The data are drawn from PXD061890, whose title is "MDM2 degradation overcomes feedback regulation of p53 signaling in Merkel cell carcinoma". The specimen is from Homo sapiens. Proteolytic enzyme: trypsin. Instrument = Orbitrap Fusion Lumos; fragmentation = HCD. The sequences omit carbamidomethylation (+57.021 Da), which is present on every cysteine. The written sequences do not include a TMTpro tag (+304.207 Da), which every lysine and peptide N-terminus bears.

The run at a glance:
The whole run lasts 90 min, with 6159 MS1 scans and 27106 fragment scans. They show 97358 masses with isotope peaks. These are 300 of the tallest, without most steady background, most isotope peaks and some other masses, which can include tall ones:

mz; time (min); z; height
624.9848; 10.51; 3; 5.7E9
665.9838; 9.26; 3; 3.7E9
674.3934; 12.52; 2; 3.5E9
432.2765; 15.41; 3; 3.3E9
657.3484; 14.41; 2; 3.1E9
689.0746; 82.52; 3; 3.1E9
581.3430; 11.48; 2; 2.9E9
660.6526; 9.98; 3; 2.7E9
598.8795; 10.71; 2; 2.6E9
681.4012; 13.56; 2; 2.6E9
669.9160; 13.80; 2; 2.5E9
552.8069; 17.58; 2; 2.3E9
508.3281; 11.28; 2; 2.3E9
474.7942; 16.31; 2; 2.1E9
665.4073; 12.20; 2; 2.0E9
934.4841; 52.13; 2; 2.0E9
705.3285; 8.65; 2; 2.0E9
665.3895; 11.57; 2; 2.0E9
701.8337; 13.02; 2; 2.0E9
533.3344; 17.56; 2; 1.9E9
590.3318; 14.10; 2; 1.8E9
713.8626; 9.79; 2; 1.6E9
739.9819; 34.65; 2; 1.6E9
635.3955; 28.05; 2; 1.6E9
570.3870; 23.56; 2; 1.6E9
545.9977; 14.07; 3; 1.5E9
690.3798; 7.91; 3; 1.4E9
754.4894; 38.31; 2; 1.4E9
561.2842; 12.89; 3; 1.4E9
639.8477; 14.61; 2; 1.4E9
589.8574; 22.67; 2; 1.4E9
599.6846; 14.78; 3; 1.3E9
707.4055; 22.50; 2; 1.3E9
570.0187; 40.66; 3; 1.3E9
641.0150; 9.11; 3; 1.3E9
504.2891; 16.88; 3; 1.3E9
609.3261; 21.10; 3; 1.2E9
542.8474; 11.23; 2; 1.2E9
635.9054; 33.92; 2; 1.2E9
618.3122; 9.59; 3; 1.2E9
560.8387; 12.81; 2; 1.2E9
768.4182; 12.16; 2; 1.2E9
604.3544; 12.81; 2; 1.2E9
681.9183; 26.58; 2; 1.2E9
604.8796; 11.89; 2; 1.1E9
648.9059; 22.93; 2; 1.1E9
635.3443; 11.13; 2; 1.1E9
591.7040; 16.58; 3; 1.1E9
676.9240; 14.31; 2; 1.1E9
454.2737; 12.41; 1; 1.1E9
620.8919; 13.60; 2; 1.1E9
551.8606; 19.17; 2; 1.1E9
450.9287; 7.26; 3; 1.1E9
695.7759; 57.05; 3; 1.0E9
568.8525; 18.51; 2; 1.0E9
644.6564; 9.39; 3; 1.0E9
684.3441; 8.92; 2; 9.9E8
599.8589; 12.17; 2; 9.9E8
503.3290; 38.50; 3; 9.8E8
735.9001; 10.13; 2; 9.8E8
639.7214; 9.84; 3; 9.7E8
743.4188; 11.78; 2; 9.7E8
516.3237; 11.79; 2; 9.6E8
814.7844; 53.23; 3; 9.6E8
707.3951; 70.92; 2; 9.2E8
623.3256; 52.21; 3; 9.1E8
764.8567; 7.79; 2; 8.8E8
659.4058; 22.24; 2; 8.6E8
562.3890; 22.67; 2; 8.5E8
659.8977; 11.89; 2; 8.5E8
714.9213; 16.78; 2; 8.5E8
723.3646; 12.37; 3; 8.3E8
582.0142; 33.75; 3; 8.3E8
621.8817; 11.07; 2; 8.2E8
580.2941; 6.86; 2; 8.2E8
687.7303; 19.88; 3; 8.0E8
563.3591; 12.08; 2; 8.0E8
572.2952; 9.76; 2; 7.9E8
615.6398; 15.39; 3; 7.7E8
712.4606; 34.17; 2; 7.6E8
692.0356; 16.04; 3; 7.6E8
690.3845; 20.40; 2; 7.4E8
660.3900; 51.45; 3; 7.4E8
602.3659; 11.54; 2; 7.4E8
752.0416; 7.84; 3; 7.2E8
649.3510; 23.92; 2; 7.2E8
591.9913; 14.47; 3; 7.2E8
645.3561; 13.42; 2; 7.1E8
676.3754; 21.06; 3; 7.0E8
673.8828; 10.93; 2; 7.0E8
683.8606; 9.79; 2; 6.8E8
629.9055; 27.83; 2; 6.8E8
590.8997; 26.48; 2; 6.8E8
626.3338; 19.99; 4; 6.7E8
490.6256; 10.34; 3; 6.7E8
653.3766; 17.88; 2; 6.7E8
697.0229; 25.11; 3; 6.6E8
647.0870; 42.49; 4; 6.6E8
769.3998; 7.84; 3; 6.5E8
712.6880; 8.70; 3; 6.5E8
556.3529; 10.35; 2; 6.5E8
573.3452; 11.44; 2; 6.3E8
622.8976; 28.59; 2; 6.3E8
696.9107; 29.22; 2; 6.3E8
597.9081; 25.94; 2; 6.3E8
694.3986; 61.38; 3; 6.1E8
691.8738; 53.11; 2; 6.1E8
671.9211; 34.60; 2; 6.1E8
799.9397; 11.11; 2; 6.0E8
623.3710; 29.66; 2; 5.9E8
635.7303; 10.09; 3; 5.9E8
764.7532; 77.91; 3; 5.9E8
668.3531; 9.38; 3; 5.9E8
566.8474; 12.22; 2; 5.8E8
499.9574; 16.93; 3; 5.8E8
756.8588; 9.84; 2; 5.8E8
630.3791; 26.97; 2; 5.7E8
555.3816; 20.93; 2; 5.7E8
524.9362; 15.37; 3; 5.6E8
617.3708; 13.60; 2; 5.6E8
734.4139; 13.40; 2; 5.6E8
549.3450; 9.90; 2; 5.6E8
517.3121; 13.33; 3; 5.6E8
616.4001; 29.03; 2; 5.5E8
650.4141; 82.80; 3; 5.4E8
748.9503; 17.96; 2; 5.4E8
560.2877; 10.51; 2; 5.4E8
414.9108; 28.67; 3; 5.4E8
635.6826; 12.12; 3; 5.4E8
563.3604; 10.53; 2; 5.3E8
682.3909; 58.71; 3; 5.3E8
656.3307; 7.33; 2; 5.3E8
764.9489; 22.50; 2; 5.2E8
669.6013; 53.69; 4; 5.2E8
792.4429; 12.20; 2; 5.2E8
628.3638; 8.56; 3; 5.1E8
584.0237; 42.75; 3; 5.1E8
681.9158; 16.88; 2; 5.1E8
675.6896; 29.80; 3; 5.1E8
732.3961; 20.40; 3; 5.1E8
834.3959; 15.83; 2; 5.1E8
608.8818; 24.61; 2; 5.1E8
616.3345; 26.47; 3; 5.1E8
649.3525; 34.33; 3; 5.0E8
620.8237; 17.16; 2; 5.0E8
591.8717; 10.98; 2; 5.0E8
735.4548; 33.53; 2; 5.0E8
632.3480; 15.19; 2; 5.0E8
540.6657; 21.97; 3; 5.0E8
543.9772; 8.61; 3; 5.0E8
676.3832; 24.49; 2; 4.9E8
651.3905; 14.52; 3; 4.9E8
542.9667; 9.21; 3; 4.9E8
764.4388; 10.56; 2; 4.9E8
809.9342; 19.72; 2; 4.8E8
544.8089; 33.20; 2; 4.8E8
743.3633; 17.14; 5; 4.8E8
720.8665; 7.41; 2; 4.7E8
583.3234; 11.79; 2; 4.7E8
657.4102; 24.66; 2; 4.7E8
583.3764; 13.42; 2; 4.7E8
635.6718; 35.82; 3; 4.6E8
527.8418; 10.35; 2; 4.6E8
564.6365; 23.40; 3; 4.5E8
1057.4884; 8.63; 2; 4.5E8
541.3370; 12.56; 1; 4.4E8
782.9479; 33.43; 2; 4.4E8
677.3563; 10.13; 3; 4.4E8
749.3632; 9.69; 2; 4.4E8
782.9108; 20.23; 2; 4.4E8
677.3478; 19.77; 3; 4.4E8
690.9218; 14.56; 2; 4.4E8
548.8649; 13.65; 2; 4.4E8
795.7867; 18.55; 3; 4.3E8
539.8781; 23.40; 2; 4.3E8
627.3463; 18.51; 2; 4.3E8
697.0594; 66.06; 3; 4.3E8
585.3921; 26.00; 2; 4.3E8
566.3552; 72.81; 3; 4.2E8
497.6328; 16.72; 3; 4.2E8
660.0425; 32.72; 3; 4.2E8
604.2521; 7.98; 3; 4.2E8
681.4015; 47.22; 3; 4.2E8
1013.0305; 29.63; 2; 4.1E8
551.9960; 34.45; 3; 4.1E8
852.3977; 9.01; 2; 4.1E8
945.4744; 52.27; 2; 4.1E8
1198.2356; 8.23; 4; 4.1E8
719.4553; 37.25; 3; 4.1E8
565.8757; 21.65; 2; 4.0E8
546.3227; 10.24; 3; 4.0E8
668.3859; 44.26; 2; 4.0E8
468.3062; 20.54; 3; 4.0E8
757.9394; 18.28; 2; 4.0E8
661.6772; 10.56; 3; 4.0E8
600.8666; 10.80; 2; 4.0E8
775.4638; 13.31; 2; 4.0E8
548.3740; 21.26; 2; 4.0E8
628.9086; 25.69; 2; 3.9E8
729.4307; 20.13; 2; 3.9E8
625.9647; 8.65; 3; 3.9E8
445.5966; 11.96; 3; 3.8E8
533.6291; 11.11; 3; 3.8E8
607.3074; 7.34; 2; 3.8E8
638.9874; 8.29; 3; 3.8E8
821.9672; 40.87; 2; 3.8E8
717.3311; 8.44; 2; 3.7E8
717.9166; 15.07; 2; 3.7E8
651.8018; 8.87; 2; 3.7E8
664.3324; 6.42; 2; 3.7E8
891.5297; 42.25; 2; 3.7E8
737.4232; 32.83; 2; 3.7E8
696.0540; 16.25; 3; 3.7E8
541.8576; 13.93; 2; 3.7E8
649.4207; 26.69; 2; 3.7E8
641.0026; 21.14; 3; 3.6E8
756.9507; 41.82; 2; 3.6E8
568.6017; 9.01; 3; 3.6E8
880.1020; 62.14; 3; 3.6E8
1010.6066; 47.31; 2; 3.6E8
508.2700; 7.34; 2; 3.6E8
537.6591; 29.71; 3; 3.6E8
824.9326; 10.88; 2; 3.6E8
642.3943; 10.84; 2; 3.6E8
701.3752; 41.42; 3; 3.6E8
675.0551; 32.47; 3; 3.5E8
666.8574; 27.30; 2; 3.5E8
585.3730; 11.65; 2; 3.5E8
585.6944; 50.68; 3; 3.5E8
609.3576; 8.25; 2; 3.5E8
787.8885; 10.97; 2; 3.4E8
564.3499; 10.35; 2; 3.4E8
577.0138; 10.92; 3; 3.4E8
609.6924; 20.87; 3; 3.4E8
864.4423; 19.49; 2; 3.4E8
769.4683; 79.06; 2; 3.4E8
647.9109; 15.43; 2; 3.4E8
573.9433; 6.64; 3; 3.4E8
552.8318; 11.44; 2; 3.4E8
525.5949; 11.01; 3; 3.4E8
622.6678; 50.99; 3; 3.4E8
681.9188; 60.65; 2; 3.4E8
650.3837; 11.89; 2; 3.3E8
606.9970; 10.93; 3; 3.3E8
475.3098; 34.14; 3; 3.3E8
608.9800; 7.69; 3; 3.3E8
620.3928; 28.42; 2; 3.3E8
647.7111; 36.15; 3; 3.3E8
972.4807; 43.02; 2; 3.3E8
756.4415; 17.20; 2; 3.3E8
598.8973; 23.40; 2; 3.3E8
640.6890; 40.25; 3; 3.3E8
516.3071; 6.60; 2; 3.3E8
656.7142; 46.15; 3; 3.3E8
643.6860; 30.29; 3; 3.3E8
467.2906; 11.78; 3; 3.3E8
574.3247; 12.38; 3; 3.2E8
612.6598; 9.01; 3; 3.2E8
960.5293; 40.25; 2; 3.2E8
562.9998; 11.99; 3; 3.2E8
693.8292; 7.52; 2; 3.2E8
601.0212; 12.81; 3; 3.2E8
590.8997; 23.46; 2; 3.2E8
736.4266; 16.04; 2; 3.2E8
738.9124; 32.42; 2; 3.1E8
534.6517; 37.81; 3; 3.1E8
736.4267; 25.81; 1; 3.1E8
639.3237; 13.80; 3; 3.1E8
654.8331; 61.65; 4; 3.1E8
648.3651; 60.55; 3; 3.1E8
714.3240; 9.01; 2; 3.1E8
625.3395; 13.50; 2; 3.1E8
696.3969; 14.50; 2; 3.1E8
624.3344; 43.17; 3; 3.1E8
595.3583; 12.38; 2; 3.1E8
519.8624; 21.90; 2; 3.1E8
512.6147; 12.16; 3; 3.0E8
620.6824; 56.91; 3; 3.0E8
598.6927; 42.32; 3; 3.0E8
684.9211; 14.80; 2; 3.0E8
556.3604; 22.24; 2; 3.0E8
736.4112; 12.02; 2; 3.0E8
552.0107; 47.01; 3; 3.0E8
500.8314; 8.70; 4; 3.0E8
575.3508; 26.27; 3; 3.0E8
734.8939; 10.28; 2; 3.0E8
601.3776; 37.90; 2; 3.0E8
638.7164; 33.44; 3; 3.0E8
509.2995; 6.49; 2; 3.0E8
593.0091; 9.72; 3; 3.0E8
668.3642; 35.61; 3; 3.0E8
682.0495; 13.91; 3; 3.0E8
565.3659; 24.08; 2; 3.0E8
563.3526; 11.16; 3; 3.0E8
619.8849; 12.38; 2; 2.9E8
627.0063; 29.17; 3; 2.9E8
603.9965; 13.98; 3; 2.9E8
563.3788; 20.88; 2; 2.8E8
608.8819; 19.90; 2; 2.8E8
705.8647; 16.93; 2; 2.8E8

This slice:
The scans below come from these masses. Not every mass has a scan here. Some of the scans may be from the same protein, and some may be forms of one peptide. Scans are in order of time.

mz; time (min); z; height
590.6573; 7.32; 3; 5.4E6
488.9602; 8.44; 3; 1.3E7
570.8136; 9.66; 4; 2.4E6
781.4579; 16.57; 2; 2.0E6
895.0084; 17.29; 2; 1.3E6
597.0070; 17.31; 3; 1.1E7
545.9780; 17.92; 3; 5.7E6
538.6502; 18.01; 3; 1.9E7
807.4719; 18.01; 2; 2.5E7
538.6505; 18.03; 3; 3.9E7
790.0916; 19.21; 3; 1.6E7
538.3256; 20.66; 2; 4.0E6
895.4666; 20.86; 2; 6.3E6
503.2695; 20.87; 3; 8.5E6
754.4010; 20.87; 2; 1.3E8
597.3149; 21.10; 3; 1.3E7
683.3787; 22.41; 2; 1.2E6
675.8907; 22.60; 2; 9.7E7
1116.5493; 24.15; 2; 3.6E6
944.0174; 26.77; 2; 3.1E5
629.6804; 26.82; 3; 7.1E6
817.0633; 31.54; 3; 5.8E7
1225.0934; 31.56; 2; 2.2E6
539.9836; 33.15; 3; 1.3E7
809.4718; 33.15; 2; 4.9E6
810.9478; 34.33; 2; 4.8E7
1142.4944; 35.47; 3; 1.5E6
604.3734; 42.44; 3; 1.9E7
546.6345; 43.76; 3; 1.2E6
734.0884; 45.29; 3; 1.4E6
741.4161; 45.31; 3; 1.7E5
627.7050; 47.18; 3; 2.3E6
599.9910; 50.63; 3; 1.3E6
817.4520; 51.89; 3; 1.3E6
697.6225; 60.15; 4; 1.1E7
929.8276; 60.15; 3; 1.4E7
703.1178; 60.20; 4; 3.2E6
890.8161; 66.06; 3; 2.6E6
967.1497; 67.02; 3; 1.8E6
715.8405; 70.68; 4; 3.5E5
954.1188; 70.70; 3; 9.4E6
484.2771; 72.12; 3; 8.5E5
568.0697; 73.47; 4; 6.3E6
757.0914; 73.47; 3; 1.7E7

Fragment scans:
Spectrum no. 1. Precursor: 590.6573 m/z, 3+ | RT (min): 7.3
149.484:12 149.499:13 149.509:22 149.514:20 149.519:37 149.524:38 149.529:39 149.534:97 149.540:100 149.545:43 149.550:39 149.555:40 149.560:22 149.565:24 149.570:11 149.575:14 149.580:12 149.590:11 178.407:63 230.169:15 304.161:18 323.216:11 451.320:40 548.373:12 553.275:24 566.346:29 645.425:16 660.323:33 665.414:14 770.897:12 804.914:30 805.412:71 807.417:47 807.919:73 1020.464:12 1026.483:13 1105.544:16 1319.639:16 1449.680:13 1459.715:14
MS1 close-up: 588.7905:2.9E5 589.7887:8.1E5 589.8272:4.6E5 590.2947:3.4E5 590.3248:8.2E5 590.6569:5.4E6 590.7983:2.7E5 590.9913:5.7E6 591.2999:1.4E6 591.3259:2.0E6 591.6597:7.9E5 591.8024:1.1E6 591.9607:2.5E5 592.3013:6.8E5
Best hit: RQEEEEVDK
Probability: 0.90
Source protein: G protein pathway suppressor 2 (GPS2, Q13227)
Annotated peaks:
451.320  y1
660.323  b8(2+)
566.346  y2
553.275  b6(2+)
1319.639  b8
1105.544  b6
665.414  y3

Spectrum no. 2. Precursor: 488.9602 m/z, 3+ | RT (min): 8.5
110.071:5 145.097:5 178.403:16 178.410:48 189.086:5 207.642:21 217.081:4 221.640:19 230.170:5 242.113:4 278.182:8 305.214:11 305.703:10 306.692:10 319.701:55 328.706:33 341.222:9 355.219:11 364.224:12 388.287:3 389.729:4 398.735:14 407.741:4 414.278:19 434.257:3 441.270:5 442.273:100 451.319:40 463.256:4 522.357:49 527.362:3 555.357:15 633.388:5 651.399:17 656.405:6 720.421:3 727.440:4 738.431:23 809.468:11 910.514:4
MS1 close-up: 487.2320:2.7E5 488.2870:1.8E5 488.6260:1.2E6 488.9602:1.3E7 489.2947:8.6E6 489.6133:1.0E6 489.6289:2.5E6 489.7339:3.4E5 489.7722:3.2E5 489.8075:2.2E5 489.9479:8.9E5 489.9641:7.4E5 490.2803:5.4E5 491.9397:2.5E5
Best hit: HLTASEAK
Probability: 0.99
Source protein: Flap endonuclease 1 (FEN1, P39748)
Annotated peaks:
442.273  b1
319.701  b3-H2O(2+)
522.357  y2
451.319  y1
328.706  b3(2+)
738.431  y4
414.278  a1
221.640  b1(2+)
651.399  y3
555.357  b2
398.735  b5-H2O(2+)
364.224  b4(2+)
355.219  b4-H2O(2+)
305.214  intact tag
809.468  y5
278.182  b2(2+)
656.405  b3
110.071  imm(H)
633.388  y3-H2O
189.086  internal SE-CO
407.741  b5(2+)
217.081  internal SE
463.256  b6-H2O(2+)
910.514  y6
727.440  b4
527.362  a2
720.421  y4-H2O

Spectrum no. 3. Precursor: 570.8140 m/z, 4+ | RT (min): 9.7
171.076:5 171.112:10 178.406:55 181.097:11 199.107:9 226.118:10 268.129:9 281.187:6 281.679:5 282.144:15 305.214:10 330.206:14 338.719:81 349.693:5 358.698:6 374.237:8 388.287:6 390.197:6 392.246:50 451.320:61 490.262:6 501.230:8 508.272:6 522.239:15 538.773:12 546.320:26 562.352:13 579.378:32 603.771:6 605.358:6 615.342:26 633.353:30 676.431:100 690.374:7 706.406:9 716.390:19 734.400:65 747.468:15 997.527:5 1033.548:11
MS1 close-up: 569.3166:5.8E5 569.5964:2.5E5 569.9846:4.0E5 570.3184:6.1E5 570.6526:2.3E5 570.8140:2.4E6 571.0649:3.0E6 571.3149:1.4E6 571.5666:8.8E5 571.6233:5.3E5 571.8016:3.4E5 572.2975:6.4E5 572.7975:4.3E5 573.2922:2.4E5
Best hit: SPGSTPTTPTSSQAPQK
Probability: 0.99
Source protein: Nuclear pore complex protein Nup214 (NUP214, P35658)
Annotated peaks:
676.431  y3
338.719  y3(2+)
734.400  b5
451.320  y1
392.246  b1
579.378  y2
633.353  b4
546.320  b3
615.342  b4-H2O
716.390  b5-H2O
747.468  y4
330.206  y3-NH3(2+)
562.352  y2-NH3
1033.548  b8
181.097  internal TP-H2O
171.112  internal TP-CO
305.214  intact tag
226.118  internal PQ
199.107  internal TP
706.406  a5
501.230  internal PTSSQ
374.237  y4(2+)
605.358  a4
281.679  y2-NH3(2+)

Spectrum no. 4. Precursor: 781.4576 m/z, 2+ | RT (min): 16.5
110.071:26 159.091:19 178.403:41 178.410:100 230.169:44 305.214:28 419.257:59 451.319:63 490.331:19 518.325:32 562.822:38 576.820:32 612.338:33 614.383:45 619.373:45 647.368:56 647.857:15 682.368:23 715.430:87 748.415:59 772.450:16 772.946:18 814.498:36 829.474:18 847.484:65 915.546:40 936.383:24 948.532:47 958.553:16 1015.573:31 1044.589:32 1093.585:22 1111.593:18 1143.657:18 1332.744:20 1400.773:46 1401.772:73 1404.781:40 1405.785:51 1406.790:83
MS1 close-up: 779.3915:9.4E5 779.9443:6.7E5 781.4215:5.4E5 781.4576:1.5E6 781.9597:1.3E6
Best hit: NVETVTYK
Probability: 0.99
Source protein: ADP-ribosylation factor-like protein 1 (ARL1, P40616) (or a close relative)
Annotated peaks:
715.430  y3
847.484  b5
451.319  y1
748.415  b4
419.257  b1
647.368  b3
948.532  b6
619.373  a3
614.383  y2
915.546  y5
814.498  y4
518.325  b2
1044.589  y6
305.214  intact tag
1093.585  b7-H2O
490.331  a2
1111.593  b7
1143.657  y7
772.946  precursor-NH3(2+)
829.474  b5-H2O
772.450  precursor-H2O(2+)

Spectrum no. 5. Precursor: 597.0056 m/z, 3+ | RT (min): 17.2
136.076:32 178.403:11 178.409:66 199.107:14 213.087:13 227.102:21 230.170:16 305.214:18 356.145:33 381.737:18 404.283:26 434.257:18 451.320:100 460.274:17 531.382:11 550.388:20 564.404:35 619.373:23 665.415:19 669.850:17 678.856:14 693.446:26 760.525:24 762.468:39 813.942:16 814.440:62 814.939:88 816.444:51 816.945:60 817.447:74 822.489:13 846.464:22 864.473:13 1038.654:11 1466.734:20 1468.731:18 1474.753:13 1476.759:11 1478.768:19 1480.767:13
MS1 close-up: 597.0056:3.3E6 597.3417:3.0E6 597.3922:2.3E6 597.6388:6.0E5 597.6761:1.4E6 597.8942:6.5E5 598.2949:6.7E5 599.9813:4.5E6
Best hit: VSQASSYPDVK
Probability: 0.99
Source protein: Protein TANC2 (TANC2, Q9HCD6)
Annotated peaks:
451.320  y1
762.468  y4
136.076  imm(Y)
404.283  b1
619.373  b3
846.464  b6-H2O
550.388  y2
665.415  y3
381.737  y4(2+)
305.214  intact tag
864.473  b6

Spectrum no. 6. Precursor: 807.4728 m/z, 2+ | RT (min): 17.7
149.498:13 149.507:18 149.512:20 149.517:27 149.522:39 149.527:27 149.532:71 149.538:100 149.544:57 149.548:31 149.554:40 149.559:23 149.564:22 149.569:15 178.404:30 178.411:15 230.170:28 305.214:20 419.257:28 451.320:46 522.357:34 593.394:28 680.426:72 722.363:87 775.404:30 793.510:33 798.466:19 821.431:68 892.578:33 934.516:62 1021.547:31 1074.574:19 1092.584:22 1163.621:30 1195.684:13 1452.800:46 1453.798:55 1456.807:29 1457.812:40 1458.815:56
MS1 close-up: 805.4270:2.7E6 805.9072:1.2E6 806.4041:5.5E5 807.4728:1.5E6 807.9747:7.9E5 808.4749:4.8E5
Best hit: NTSDVISAAK
Probability: 0.99
Source protein: Catenin alpha-1 (CTNNA1, P35221)
Annotated peaks:
722.363  b4
680.426  y4
821.431  b5
934.516  b6
451.320  y1
522.357  y2
793.510  y5
892.578  y6
1021.547  b7
1163.621  b9
419.257  b1
593.394  y3
1092.584  b8
305.214  intact tag
1074.574  b8-H2O
798.466  precursor-H2O(2+)
1195.684  y9

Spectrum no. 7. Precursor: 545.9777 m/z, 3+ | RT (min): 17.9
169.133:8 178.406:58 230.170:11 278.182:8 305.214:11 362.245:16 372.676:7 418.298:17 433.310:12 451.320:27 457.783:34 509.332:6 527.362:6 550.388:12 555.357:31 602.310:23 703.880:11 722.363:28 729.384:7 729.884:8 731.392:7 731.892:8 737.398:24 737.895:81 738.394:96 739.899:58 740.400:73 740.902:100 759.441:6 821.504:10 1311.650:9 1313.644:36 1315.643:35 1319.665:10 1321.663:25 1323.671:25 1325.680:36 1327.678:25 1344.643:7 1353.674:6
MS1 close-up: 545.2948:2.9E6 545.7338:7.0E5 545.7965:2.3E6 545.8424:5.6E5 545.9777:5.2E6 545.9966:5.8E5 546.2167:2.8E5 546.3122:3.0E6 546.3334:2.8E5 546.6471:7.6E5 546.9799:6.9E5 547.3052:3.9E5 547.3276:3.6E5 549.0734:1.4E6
Best hit: no reliable match

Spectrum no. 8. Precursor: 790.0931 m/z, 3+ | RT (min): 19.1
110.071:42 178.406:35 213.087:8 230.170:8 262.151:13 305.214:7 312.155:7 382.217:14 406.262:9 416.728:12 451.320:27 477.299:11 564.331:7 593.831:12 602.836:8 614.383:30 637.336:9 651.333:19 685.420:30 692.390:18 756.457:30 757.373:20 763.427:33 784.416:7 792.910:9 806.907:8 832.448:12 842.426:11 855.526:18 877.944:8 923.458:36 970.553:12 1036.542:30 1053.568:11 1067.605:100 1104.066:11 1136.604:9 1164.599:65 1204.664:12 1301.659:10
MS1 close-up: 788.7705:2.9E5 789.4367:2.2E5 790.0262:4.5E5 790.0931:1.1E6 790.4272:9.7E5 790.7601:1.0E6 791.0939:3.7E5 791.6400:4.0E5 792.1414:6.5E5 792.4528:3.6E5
Best hit: TASQACLQHPDVAAYK
Probability: 0.99
Source protein: Catenin alpha-1 (CTNNA1, P35221)
Annotated peaks:
1067.605  y7
1164.599  b8
110.071  imm(H)
923.458  b6
763.427  b5
614.383  y2
685.420  y3
1036.542  b7
756.457  y4
451.320  y1
757.373  b11(2+)
651.333  b9(2+)
692.390  b4
855.526  y5
593.831  y8-H2O(2+)
970.553  y6
1204.664  y8
477.299  b2
842.426  b13(2+)
1301.659  b9
1136.604  a8
406.262  b1
806.907  b12(2+)
213.087  internal PD
602.836  y8(2+)
877.944  b14(2+)
784.416  precursor-NH3(3+)
564.331  b3
305.214  intact tag
312.155  internal PDV

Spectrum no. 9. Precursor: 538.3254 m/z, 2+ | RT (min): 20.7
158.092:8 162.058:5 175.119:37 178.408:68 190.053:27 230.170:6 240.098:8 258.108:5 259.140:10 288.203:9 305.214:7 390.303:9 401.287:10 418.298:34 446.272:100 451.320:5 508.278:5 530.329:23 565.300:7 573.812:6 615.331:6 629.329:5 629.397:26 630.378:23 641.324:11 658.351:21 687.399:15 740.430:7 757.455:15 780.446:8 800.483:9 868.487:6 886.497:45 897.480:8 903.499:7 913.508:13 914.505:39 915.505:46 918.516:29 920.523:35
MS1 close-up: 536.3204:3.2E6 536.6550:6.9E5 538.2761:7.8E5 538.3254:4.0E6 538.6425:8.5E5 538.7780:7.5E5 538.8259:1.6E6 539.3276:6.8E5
Best hit: LPDGLTR
Probability: 0.90
Other possibilities: LPDGITR (prob. 0.05)
Source protein: DNA replication licensing factor MCM5 (MCM5, P33992) (or a close relative)
Annotated peaks, assuming the first:
446.272  y4
175.119  y1
418.298  b1
630.378  b3
658.351  y6
687.399  b4
641.324  y6-NH3
259.140  y2-NH3
800.483  b5
390.303  a1
158.092  y1-NH3
305.214  intact tag

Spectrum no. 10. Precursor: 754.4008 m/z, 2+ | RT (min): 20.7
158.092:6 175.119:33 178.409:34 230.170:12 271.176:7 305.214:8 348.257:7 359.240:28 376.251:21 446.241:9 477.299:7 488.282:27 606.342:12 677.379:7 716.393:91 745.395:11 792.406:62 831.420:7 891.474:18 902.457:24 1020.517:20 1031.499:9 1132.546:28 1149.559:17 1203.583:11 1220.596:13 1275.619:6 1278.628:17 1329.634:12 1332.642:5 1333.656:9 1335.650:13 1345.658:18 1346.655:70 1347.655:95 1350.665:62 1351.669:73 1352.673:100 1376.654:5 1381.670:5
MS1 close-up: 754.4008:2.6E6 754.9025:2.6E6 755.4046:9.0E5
Best hit: ATEADVEEALR
Probability: 0.99
Source protein: DNA replication licensing factor MCM5 (MCM5, P33992)
Annotated peaks:
716.393  y6
792.406  b5
175.119  y1
1132.546  y10
359.240  y3
488.282  y4
902.457  y8
376.251  b1
1020.517  b7
891.474  b6
1149.559  b8
1220.596  b9
606.342  b3
745.395  precursor-H2O(2+)
1031.499  y9
305.214  intact tag
831.420  y7
677.379  b4
477.299  b2
271.176  y2-NH3
348.257  a1
158.092  y1-NH3

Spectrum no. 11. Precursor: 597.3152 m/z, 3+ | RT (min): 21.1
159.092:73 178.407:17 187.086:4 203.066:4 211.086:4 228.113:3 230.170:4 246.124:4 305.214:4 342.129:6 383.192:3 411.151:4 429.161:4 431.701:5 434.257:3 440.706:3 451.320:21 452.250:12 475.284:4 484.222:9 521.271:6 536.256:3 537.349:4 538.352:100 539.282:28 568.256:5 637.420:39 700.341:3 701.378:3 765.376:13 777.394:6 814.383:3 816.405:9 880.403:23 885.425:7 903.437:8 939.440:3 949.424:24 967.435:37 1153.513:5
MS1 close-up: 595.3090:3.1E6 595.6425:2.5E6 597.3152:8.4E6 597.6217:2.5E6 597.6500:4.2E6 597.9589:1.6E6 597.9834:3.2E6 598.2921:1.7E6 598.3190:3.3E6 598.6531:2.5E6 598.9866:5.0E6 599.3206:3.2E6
Best hit: no reliable match

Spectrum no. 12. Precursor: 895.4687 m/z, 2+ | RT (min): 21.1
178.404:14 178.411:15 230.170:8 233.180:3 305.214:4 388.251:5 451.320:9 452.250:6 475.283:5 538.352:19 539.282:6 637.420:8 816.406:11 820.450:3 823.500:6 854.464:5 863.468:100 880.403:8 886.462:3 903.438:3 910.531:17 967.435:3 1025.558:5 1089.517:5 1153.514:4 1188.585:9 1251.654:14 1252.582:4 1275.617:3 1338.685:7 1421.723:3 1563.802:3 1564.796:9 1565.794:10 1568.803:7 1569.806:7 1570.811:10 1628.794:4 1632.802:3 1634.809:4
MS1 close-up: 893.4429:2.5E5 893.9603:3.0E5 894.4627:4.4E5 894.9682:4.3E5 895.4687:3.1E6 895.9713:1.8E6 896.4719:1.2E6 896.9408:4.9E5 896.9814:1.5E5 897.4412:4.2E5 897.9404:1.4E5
Best hit: unknown

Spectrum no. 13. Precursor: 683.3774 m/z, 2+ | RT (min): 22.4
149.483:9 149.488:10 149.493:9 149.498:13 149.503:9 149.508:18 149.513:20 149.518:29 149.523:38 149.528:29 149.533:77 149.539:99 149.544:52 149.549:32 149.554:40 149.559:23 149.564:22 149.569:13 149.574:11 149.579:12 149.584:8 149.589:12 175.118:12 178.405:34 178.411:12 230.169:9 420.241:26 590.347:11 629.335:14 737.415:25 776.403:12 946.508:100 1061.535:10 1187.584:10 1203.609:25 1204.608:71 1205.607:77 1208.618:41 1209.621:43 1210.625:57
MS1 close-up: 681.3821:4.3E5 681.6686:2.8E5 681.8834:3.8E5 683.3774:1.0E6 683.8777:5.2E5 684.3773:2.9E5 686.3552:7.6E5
Best hit: N[+0.9840]GIFPAAAGSR
Probability: 0.55
Other possibilities: anything else (prob. 0.45)
Source protein: ADP-ribosylation factor-like protein 6-interacting protein 6 (ARL6IP6, Q8N6S5), if the peptide is right
Annotated peaks:
946.508  y10
420.241  b1
737.415  b4
629.335  y7
175.118  y1
776.403  y8
590.347  b3

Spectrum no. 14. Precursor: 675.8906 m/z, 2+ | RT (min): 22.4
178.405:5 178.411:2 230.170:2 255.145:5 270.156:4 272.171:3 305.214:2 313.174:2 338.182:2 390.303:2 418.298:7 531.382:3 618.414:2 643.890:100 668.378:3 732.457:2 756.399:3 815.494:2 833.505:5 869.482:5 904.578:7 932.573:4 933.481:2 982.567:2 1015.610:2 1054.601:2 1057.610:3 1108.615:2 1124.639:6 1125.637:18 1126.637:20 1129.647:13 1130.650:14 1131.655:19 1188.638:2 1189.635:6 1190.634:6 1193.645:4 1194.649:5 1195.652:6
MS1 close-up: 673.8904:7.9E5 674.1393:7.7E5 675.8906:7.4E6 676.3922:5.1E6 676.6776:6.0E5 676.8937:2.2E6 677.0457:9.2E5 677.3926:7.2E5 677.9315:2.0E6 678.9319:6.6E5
Best hit: LLSNTVM[+15.9949]PR
Probability: 0.90
Source protein: Catenin alpha-1 (CTNNA1, P35221)
Annotated peaks:
643.890  precursor-CH4SO(2+)
904.578  a6
418.298  b1
869.482  y8-CH4SO
255.145  y2-NH3
833.505  b5
932.573  b6
531.382  b2
272.171  y2
756.399  y7-CH4SO
732.457  b4
933.481  y8
390.303  a1
305.214  intact tag
1015.610  b7-CH4SO
618.414  b3
815.494  b5-H2O

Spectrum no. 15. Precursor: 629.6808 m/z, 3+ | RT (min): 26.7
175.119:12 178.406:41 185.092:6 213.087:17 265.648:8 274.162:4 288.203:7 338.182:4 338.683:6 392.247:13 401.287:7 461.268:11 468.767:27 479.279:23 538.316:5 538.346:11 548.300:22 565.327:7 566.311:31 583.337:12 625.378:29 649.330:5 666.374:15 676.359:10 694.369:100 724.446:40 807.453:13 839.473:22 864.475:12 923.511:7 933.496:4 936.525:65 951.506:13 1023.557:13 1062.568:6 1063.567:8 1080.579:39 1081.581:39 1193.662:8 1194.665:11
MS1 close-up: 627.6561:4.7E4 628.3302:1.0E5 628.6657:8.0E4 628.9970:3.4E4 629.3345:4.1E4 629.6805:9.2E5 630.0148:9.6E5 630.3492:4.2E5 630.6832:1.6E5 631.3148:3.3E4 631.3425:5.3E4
Best hit: SSSQLGSPDVSHLIR
Probability: 0.99
Source protein: Protein TANC2 (TANC2, Q9HCD6)
Annotated peaks:
694.369  b4
936.525  y8
724.446  y6
1081.581  y10 iso1
1080.579  y10
566.311  b3
625.378  y5
468.767  y8(2+)
479.279  b2
839.473  y7
548.300  b3-H2O
213.087  internal PD
666.374  a4
1023.557  y9
392.247  b1
807.453  b5
951.506  b7
864.475  b6
175.119  y1
538.346  y4
461.268  b2-H2O
1194.665  y11 iso1
676.359  b4-H2O
1193.662  y11
1063.567  y10-H2O iso1
401.287  y3
923.511  a7
288.203  y2
1062.568  y10-H2O
185.092  internal SP
649.330  internal PDVSHL
538.316  a3
933.496  b7-H2O
338.182  internal SHL

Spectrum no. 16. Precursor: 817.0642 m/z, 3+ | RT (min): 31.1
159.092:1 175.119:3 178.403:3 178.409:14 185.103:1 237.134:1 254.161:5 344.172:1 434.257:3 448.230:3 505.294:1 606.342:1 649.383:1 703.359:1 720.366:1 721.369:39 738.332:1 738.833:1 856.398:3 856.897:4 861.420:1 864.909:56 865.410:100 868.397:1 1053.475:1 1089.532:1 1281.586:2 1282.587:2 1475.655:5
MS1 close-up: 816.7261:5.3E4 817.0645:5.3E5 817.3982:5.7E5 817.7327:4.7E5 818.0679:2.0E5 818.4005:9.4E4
Best hit: EATDPRPCEVENAVESWR
Probability: 0.99
Source protein: F-actin-capping protein subunit alpha-2 (CAPZA2, P47755)
Annotated peaks:
865.410  y14(2+) iso1
864.909  y14(2+)
721.369  b4
254.161  internal PR
1475.655  y12
856.897  y14-NH3(2+) iso1
448.230  y3
856.398  y14-NH3(2+)
175.119  y1
434.257  b1
861.420  y7
738.833  y12(2+) iso1
738.332  y12(2+)
1089.532  y9
703.359  b4-H2O
505.294  b2
159.092  imm(W)
606.342  b3
344.172  y2-NH3

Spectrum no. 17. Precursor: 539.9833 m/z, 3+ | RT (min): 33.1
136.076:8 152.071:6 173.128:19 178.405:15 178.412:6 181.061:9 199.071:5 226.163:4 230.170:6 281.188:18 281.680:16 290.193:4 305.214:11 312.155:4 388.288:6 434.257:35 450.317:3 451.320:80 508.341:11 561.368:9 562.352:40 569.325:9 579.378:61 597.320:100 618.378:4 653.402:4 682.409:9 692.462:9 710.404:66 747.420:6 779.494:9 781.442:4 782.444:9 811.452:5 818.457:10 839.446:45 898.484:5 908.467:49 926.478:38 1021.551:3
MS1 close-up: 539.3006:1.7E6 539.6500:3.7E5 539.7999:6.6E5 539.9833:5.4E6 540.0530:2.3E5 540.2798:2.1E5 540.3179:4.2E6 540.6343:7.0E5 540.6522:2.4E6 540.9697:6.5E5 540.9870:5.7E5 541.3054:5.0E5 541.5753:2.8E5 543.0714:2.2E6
Best hit: EYLESLQK
Probability: 0.99
Source protein: Cell division cycle-associated 7-like protein (CDCA7L, Q96GN5)
Annotated peaks:
597.320  b2
451.320  y1
710.404  b3
579.378  y2
908.467  b5-H2O
839.446  b4
562.352  y2-NH3
926.478  b5
434.257  b1
281.680  y2-NH3(2+)
305.214  intact tag
561.368  y2-H2O
569.325  a2
682.409  a3
779.494  y4
692.462  y3
136.076  imm(Y)
811.452  a4
898.484  a5
226.163  y1(2+)
290.193  y2(2+)
1021.551  b6-H2O

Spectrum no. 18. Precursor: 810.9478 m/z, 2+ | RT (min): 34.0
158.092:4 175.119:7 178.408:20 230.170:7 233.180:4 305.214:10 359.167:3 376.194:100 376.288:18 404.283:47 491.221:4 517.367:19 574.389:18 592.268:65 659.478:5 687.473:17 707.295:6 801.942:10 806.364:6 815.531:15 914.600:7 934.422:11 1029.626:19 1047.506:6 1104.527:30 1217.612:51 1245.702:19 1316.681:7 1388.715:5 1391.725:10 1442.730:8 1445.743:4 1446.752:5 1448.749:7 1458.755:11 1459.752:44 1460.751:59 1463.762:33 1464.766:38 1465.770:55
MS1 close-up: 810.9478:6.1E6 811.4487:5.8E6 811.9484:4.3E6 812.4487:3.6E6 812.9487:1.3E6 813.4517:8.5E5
Best hit: VLGIQVDTDGSGR
Probability: 0.99
Source protein: DNA replication licensing factor MCM5 (MCM5, P33992)
Annotated peaks:
376.194  y4
592.268  y6
1217.612  y12
404.283  b1
1104.527  y11
1029.626  b7
517.367  b2
1245.702  b9
376.288  a1
574.389  b3
687.473  b4
815.531  b5
934.422  y9
305.214  intact tag
801.942  precursor-H2O(2+)
914.600  b6
175.119  y1
707.295  y7
1047.506  y10
806.364  y8
659.478  a4
491.221  y5
158.092  y1-NH3
359.167  y4-NH3

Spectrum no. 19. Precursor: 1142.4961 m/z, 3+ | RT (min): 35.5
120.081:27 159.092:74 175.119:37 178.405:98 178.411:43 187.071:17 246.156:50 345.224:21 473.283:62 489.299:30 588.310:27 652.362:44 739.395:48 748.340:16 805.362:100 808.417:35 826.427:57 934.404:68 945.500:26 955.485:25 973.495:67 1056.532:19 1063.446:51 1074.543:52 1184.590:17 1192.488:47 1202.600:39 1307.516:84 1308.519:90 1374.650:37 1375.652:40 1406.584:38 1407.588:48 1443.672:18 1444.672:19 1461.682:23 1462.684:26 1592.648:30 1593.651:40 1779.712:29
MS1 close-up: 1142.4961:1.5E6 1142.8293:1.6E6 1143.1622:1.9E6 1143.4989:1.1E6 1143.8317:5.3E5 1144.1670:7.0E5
Best hit: PSYSSFTQGDSWGEGEVDEEEGCDQVAR
Probability: 0.95
Other possibilities: SPYSSFTQGDSWGEGEVDEEEGCDQVAR (prob. 0.05)
Source protein: ADP-ribosylation factor-like protein 6-interacting protein 6 (ARL6IP6, Q8N6S5)
Annotated peaks, assuming the first:
805.362  y7
1308.519  y11 iso1
1307.516  y11
159.092  imm(W)
934.404  y8
973.495  b6
473.283  y4
826.427  b5
1074.543  b7
1063.446  y9
246.156  y2
739.395  b4
1407.588  y12 iso1
1192.488  y10
652.362  b3
1593.651  y14 iso1
1375.652  b10 iso1
1202.600  b8
1406.584  y12
1374.650  b10
175.119  y1
808.417  b5-H2O
1592.648  y14
489.299  b2
120.081  imm(F)
588.310  y5
1462.684  b11 iso1
945.500  a6
955.485  b6-H2O
1461.682  b11
345.224  y3
1444.672  b11-H2O iso1
1056.532  b7-H2O
1443.672  b11-H2O
1184.590  b8-H2O
187.071  internal GE
748.340  y6

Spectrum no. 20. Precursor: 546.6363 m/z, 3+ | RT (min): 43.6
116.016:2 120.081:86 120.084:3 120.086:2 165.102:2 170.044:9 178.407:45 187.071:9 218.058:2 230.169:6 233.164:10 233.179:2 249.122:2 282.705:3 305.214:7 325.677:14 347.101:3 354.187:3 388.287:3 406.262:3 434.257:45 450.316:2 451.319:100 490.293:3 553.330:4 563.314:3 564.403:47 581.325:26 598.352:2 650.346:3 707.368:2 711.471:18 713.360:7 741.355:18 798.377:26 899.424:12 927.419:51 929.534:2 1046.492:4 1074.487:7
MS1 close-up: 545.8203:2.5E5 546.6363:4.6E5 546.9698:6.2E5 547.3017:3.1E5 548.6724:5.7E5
Best hit: EFCGEFLK
Probability: 0.99
Source protein: Kelch-like protein 11 (KLHL11, Q9NVR0)
Annotated peaks:
451.319  y1
120.081  imm(F)
927.419  b5
564.403  y2
434.257  b1
581.325  b2
798.377  b4
741.355  b3
711.471  y3
899.424  a5
187.071  internal GE
1074.487  b6
305.214  intact tag
713.360  a3
1046.492  a6
553.330  a2
406.262  a1
282.705  y2(2+)
563.314  b2-H2O
347.101  internal CGE
218.058  internal CG

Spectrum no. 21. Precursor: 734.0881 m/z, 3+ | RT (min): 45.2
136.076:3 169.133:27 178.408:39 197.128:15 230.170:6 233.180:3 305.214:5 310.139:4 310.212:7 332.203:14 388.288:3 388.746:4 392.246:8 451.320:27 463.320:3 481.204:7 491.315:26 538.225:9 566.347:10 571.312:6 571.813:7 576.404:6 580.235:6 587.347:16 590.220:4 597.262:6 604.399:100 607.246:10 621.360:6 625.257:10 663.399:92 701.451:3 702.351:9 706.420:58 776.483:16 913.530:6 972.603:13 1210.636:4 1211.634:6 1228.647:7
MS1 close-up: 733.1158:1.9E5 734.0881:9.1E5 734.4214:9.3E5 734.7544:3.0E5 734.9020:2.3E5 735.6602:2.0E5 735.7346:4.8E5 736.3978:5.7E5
Best hit: SVLPPDGNGSPVLPDK
Probability: 0.99
Source protein: ADP-ribosylation factor-like protein 6-interacting protein 6 (ARL6IP6, Q8N6S5)
Annotated peaks:
604.399  b3
663.399  y3
169.133  internal PV-CO
451.320  y1
491.315  b2
776.483  y4
197.128  internal PV
332.203  y3(2+)
972.603  y6
566.347  y2
538.225  internal PPDGNG
392.246  b1
310.212  internal VLP
481.204  internal PPDGN
1228.647  b10
576.404  a3
913.530  b6
1211.634  b10-H2O iso1
305.214  intact tag
1210.636  b10-H2O
388.746  y4(2+)
310.139  internal PPD
701.451  b4
463.320  a2

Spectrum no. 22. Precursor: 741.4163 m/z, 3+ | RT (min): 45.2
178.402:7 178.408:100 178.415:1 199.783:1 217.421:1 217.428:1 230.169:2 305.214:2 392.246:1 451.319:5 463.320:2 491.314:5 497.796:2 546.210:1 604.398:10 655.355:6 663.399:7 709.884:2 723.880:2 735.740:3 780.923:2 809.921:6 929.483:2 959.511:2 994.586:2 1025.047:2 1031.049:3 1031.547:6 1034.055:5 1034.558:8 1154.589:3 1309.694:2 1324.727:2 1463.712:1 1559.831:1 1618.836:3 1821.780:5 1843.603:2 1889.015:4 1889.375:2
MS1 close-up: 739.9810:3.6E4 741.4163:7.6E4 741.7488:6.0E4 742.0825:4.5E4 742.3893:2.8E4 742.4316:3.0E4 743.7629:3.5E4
Best hit: no confident match

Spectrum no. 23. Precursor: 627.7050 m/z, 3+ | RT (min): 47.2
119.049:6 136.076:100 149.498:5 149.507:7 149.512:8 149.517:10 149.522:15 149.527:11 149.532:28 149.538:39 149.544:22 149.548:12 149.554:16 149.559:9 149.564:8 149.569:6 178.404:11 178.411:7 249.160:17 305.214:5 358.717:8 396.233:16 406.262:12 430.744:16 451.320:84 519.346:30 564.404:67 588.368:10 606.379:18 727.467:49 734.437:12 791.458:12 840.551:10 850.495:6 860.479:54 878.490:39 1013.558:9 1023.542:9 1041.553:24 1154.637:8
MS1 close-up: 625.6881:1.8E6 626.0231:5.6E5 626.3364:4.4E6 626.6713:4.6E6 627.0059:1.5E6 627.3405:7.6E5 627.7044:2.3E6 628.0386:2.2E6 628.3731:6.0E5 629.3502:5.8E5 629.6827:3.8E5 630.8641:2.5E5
Best hit: TLSQGSYLYLK
Probability: 0.99
Source protein: Protein TANC2 (TANC2, Q9HCD6)
Annotated peaks:
136.076  imm(Y)
451.320  y1
564.404  y2
860.479  b6-H2O
727.467  y3
878.490  b6
519.346  b2
1041.553  b7
606.379  b3
734.437  b4
406.262  b1
791.458  b5
840.551  y4
588.368  b3-H2O
1023.542  b7-H2O
1013.558  a7
1154.637  b8
850.495  a6
305.214  intact tag

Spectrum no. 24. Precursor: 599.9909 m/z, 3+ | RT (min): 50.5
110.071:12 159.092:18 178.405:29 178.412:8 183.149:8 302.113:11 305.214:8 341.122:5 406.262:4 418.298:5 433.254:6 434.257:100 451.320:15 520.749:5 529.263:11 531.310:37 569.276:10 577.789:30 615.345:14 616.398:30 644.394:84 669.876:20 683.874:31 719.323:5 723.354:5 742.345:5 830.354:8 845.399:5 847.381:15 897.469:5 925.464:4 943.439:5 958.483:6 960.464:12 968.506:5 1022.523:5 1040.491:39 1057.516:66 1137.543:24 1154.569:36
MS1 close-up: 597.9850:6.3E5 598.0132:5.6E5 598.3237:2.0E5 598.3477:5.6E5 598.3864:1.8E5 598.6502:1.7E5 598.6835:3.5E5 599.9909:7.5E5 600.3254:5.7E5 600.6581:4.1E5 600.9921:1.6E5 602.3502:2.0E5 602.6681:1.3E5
Best hit: unidentified

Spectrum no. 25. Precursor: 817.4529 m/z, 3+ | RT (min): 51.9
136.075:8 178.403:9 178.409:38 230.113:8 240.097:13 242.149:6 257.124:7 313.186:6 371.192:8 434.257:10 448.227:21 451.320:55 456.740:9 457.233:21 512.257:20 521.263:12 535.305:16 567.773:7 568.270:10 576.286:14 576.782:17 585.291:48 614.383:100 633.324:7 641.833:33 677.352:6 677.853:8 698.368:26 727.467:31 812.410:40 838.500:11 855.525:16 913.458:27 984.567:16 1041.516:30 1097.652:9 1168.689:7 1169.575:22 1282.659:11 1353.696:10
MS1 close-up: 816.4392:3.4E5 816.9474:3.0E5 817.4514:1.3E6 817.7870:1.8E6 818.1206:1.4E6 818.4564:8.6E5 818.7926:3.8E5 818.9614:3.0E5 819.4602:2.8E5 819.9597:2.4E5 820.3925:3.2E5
Best hit: ETYNTQQLALEQLYK
Probability: 0.99
Source protein: Intersectin-2 (ITSN2, Q9NZM3)
Annotated peaks:
614.383  y2
451.320  y1
812.410  b4
727.467  y3
1041.516  b6
913.458  b5
698.368  b3
1169.575  b7
855.525  y4
535.305  b2
984.567  y5
1282.659  b8
838.500  y4-NH3
434.257  b1
1353.696  b9
1097.652  y6
371.192  internal LEQ
136.075  imm(Y)
230.113  internal TQ
257.124  internal QQ
1168.689  y7
313.186  internal QLA
242.149  internal QL

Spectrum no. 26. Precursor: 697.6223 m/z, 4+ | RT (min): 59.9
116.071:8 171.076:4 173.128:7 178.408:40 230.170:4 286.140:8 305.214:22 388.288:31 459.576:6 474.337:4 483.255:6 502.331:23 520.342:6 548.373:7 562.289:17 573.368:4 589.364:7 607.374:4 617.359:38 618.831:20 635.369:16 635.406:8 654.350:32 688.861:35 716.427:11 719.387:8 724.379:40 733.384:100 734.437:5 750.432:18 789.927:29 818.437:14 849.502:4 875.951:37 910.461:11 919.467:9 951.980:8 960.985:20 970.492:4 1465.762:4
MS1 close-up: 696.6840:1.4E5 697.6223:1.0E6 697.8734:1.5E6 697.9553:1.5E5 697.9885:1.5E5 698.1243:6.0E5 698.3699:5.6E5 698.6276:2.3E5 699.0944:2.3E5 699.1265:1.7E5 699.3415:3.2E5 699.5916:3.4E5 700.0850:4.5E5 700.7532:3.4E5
Best hit: DRPSFSEIASALGDSTVDSKP
Probability: 0.99
Source protein: Inactive tyrosine-protein kinase 7 (PTK7, Q13308)
Annotated peaks:
733.384  b11(2+)
724.379  b11-H2O(2+)
617.359  internal DSK-H2O
875.951  b14(2+)
688.861  b10-H2O(2+)
654.350  b9(2+)
789.927  b12(2+)
502.331  internal SK-H2O
305.214  intact tag
960.985  b16-H2O(2+)
618.831  b8(2+)
750.432  y4
562.289  b7(2+)
635.369  internal DSK
818.437  b13(2+)
910.461  b15-H2O(2+)
919.467  b15(2+)
116.071  y1
286.140  internal LGD
635.406  y3
548.373  y2
520.342  internal SK
734.437  internal VDSK
1465.762  b11
849.502  y5

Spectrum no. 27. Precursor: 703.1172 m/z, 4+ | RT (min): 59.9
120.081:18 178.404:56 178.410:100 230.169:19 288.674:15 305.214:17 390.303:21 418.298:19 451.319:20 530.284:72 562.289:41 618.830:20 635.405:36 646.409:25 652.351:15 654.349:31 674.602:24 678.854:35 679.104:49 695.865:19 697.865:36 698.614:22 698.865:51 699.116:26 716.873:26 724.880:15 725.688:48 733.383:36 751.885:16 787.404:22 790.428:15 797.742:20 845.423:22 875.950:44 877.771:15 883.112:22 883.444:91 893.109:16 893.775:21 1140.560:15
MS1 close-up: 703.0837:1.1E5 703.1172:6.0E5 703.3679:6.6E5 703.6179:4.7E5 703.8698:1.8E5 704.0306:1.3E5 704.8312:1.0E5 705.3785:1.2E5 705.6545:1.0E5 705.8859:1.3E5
Best hit: DRPSFSEIASALGDSTVDSKP, carrying a sodium ion in place of a proton (+21.982 Da) at an undetermined site
Probability: 0.40
Other possibilities: anything else (prob. 0.60)
Source protein: Inactive tyrosine-protein kinase 7 (PTK7, Q13308), if the peptide is right
Annotated peaks:
530.284  y7(2+)
698.865  precursor-NH3(4+)
875.950  b14(2+)
562.289  b7(2+)
635.405  y3
733.383  b11(2+)
697.865  b10(2+)
654.349  b9(2+)
699.116  precursor-NH3(4+) iso1
787.404  y13(2+)
698.614  precursor-H2O(4+)
618.830  b8(2+)
120.081  imm(F)
305.214  intact tag
751.885  y12(2+)
288.674  b2(2+)

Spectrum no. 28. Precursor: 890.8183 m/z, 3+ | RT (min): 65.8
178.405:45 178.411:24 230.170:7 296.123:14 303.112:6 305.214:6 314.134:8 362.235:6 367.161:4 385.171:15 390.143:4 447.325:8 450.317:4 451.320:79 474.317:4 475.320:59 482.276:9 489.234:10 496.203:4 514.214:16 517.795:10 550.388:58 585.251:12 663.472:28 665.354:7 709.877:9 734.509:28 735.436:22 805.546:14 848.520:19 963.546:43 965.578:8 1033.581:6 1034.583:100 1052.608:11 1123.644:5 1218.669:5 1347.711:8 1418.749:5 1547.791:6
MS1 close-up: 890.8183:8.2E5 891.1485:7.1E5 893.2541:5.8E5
Best hit: GIPYLDAPSEAEASCAALVK
Probability: 0.99
Source protein: Flap endonuclease 1 (FEN1, P39748)
Annotated peaks:
1034.583  b7
451.320  y1
475.320  b2
550.388  y2
963.546  b6
663.472  y3
734.509  y4
735.436  b4
848.520  b5
514.214  internal PSEAE
385.171  internal APSE
296.123  internal PSE-H2O
805.546  y5
585.251  internal PSEAEA
1052.608  y7
489.234  internal PYLD
1347.711  b10
965.578  y6
447.325  a2
314.134  internal PSE
303.112  internal CAA
362.235  b1
305.214  intact tag
1547.791  b12
1418.749  b11
1123.644  y8
1218.669  b9
390.143  internal ASCA

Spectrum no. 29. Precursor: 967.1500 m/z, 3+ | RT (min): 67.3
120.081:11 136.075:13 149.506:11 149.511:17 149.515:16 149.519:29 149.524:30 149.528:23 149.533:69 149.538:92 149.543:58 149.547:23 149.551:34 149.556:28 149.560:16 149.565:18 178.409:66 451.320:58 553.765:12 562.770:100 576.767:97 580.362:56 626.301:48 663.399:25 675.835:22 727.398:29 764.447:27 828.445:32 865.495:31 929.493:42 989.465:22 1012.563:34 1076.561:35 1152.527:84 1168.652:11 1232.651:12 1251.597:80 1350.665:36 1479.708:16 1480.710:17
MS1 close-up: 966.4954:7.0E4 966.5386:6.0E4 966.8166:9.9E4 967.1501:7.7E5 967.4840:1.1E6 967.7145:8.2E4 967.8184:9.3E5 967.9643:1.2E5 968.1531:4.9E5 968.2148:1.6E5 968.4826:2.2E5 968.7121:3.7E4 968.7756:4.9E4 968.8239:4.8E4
Best hit: unknown

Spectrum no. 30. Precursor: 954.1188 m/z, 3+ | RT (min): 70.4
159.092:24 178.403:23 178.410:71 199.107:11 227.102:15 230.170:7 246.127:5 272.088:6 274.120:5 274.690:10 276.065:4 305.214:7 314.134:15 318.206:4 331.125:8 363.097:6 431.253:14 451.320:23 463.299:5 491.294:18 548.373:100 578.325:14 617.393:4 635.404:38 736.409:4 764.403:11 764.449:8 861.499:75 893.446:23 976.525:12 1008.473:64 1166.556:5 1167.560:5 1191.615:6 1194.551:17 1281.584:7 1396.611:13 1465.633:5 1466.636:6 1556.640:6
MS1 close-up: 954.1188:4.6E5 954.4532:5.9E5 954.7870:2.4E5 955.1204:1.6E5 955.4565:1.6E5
Best hit: WSWEDWSDCLSQDPESPK
Probability: 0.99
Source protein: Nuclear cap-binding protein subunit 1 (NCBP1, Q09161)
Annotated peaks:
548.373  y2
861.499  y5
1008.473  b5
635.404  y3
159.092  imm(W)
893.446  b4
451.320  y1
491.294  b1
1194.551  b6
227.102  internal PE
314.134  internal PES
578.325  b2
431.253  y5(2+)
1396.611  b8
976.525  y6
199.107  internal PE-CO
764.403  b3
274.690  y2(2+)
764.449  y4
331.125  internal SQD
1281.584  b7
305.214  intact tag
1556.640  b9
363.097  internal SDC
1191.615  y8
1167.560  a6 iso1
463.299  a1
1166.556  a6
274.120  internal SW
617.393  y3-H2O
318.206  y3(2+)
276.065  internal DC
736.409  a3

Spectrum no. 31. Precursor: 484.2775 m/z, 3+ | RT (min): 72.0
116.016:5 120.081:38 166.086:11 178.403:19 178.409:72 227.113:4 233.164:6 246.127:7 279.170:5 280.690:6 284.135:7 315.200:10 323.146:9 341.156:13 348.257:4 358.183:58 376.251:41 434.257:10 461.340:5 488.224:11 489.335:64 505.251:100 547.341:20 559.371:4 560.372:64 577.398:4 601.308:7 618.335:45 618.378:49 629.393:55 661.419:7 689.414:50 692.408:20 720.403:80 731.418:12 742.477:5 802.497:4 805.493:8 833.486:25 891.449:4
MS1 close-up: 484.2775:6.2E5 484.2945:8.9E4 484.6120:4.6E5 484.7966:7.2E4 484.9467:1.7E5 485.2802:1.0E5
Best hit: AIACLLFGGS[-18.0106]R
Probability: 0.85
Other possibilities: anything else (prob. 0.15)
Source protein: DNA replication licensing factor MCM5 (MCM5, P33992)
Annotated peaks:
505.251  y5
720.403  b4
489.335  b2
560.372  b3
358.183  y4
618.335  y6
376.251  b1
120.081  imm(F)
833.486  b5
692.408  a4
341.156  y4-NH3
731.418  y7
488.224  y5-NH3
805.493  a5
284.135  y3-NH3
601.308  y6-NH3
461.340  a2
348.257  a1
891.449  y8
227.113  y2-NH3

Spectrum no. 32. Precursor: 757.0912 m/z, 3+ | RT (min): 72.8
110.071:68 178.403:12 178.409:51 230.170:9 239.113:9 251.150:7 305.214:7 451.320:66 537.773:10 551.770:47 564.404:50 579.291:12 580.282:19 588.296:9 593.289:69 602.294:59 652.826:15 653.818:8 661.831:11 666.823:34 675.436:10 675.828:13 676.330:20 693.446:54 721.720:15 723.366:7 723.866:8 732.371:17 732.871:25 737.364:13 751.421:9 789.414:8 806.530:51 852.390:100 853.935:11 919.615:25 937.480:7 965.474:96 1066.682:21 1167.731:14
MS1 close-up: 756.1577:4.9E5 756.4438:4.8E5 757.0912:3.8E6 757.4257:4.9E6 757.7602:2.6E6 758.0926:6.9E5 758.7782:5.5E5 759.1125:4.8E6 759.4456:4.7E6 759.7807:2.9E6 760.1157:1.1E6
Best hit: TESDDLHTFLLEIK
Probability: 0.99
Source protein: Nuclear pore complex protein Nup214 (NUP214, P35658)
Annotated peaks:
852.390  b5
965.474  b6
593.289  b8-H2O(2+)
110.071  imm(H)
451.320  y1
602.294  b8(2+)
693.446  y3
806.530  y4
564.404  y2
551.770  b7(2+)
666.823  b9-H2O(2+)
919.615  y5
732.871  b10(2+) iso1
1066.682  y6
676.330  b9(2+) iso1
732.371  b10(2+)
1167.731  y7
737.364  b4
675.828  b9(2+)
675.436  y3-H2O
239.113  internal HT
751.421  precursor-NH3(3+)
723.866  b10-H2O(2+) iso1
251.150  internal LH
723.366  b10-H2O(2+)
937.480  a6
305.214  intact tag

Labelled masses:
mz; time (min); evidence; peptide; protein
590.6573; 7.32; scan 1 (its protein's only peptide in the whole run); RQEEEEVDK; GPS2 (rests on one peptide)
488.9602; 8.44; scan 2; HLTASEAK; FEN1
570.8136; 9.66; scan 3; SPGSTPTTPTSSQAPQK; NUP214
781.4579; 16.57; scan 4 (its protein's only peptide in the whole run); NVETVTYK; ARL1 (or a close relative) (rests on one peptide)
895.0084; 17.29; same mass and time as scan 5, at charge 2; VSQASSYPDVK; TANC2
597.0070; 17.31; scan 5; VSQASSYPDVK; TANC2
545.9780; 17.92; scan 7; unassigned; -
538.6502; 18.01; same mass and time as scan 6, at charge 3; NTSDVISAAK; CTNNA1
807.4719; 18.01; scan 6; NTSDVISAAK; CTNNA1
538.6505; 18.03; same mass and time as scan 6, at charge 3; NTSDVISAAK; CTNNA1
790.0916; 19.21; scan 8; TASQACLQHPDVAAYK; CTNNA1
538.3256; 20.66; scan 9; LPDGLTR; MCM5 (or a close relative)
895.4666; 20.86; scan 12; unassigned; -
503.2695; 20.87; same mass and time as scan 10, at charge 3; ATEADVEEALR; MCM5
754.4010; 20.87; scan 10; ATEADVEEALR; MCM5
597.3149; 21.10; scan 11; unassigned; -
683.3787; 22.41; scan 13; N[+0.9840]GIFPAAAGSR (uncertain); ARL6IP6, if the peptide is right
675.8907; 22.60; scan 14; LLSNTVM[+15.9949]PR; CTNNA1
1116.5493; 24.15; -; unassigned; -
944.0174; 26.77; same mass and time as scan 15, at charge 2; SSSQLGSPDVSHLIR; TANC2
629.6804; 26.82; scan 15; SSSQLGSPDVSHLIR; TANC2
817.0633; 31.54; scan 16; EATDPRPCEVENAVESWR; CAPZA2
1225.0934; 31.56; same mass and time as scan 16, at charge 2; EATDPRPCEVENAVESWR; CAPZA2
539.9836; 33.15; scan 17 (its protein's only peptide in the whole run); EYLESLQK; CDCA7L (rests on one peptide)
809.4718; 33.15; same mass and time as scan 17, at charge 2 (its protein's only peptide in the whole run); EYLESLQK; CDCA7L (rests on one peptide)
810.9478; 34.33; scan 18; VLGIQVDTDGSGR; MCM5
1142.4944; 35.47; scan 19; PSYSSFTQGDSWGEGEVDEEEGCDQVAR; ARL6IP6
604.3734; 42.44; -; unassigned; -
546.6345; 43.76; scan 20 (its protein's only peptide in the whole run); EFCGEFLK; KLHL11 (rests on one peptide)
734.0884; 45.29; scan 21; SVLPPDGNGSPVLPDK; ARL6IP6
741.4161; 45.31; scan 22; unassigned; -
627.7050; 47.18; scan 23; TLSQGSYLYLK; TANC2
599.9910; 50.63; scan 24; unassigned; -
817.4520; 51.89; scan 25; ETYNTQQLALEQLYK; ITSN2
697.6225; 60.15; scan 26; DRPSFSEIASALGDSTVDSKP; PTK7
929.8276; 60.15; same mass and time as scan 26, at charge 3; DRPSFSEIASALGDSTVDSKP; PTK7
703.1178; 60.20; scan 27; DRPSFSEIASALGDSTVDSKP with a sodium ion in place of a proton (+21.982 Da) (unlocalised) (only a guess); PTK7, if the peptide is right
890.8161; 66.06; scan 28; GIPYLDAPSEAEASCAALVK; FEN1
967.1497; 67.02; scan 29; unassigned; -
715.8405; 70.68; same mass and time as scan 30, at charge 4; WSWEDWSDCLSQDPESPK; NCBP1
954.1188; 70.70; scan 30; WSWEDWSDCLSQDPESPK; NCBP1
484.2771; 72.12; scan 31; AIACLLFGGS[-18.0106]R; MCM5
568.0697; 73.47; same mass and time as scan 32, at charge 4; TESDDLHTFLLEIK; NUP214
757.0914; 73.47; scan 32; TESDDLHTFLLEIK; NUP214

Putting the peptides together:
- Scans 2 and 28: 2 peptides of Flap endonuclease 1 (FEN1, P39748). These scans cover residues 149-168 and 193-200 of its 380 residues.
- Scans 3 and 32: 2 peptides of Nuclear pore complex protein Nup214 (NUP214, P35658). These scans cover residues 430-446 and 742-755 of its 2090 residues.
- Scans 5, 15 and 23: 3 peptides of Protein TANC2 (TANC2, Q9HCD6). These scans cover residues 648-658, 1738-1752 and 1938-1948 of its 1990 residues.
- Scans 6, 8 and 14: 3 peptides of Catenin alpha-1 (CTNNA1, P35221). These scans cover residues 223-238, 578-586 and 738-747 of its 906 residues.
- Scans 9, 10, 18 and 31: 4 peptides of DNA replication licensing factor MCM5 (MCM5, P33992). These scans cover residues 296-308, 352-362, 365-371 and 632-642 of its 734 residues. 1 of the peptides could also come from a close relative.
- Scans 19 and 21: 2 peptides of ADP-ribosylation factor-like protein 6-interacting protein 6 (ARL6IP6, Q8N6S5). These scans cover residues 26-53 and 71-86 of its 226 residues. Scan 13 may belong here too.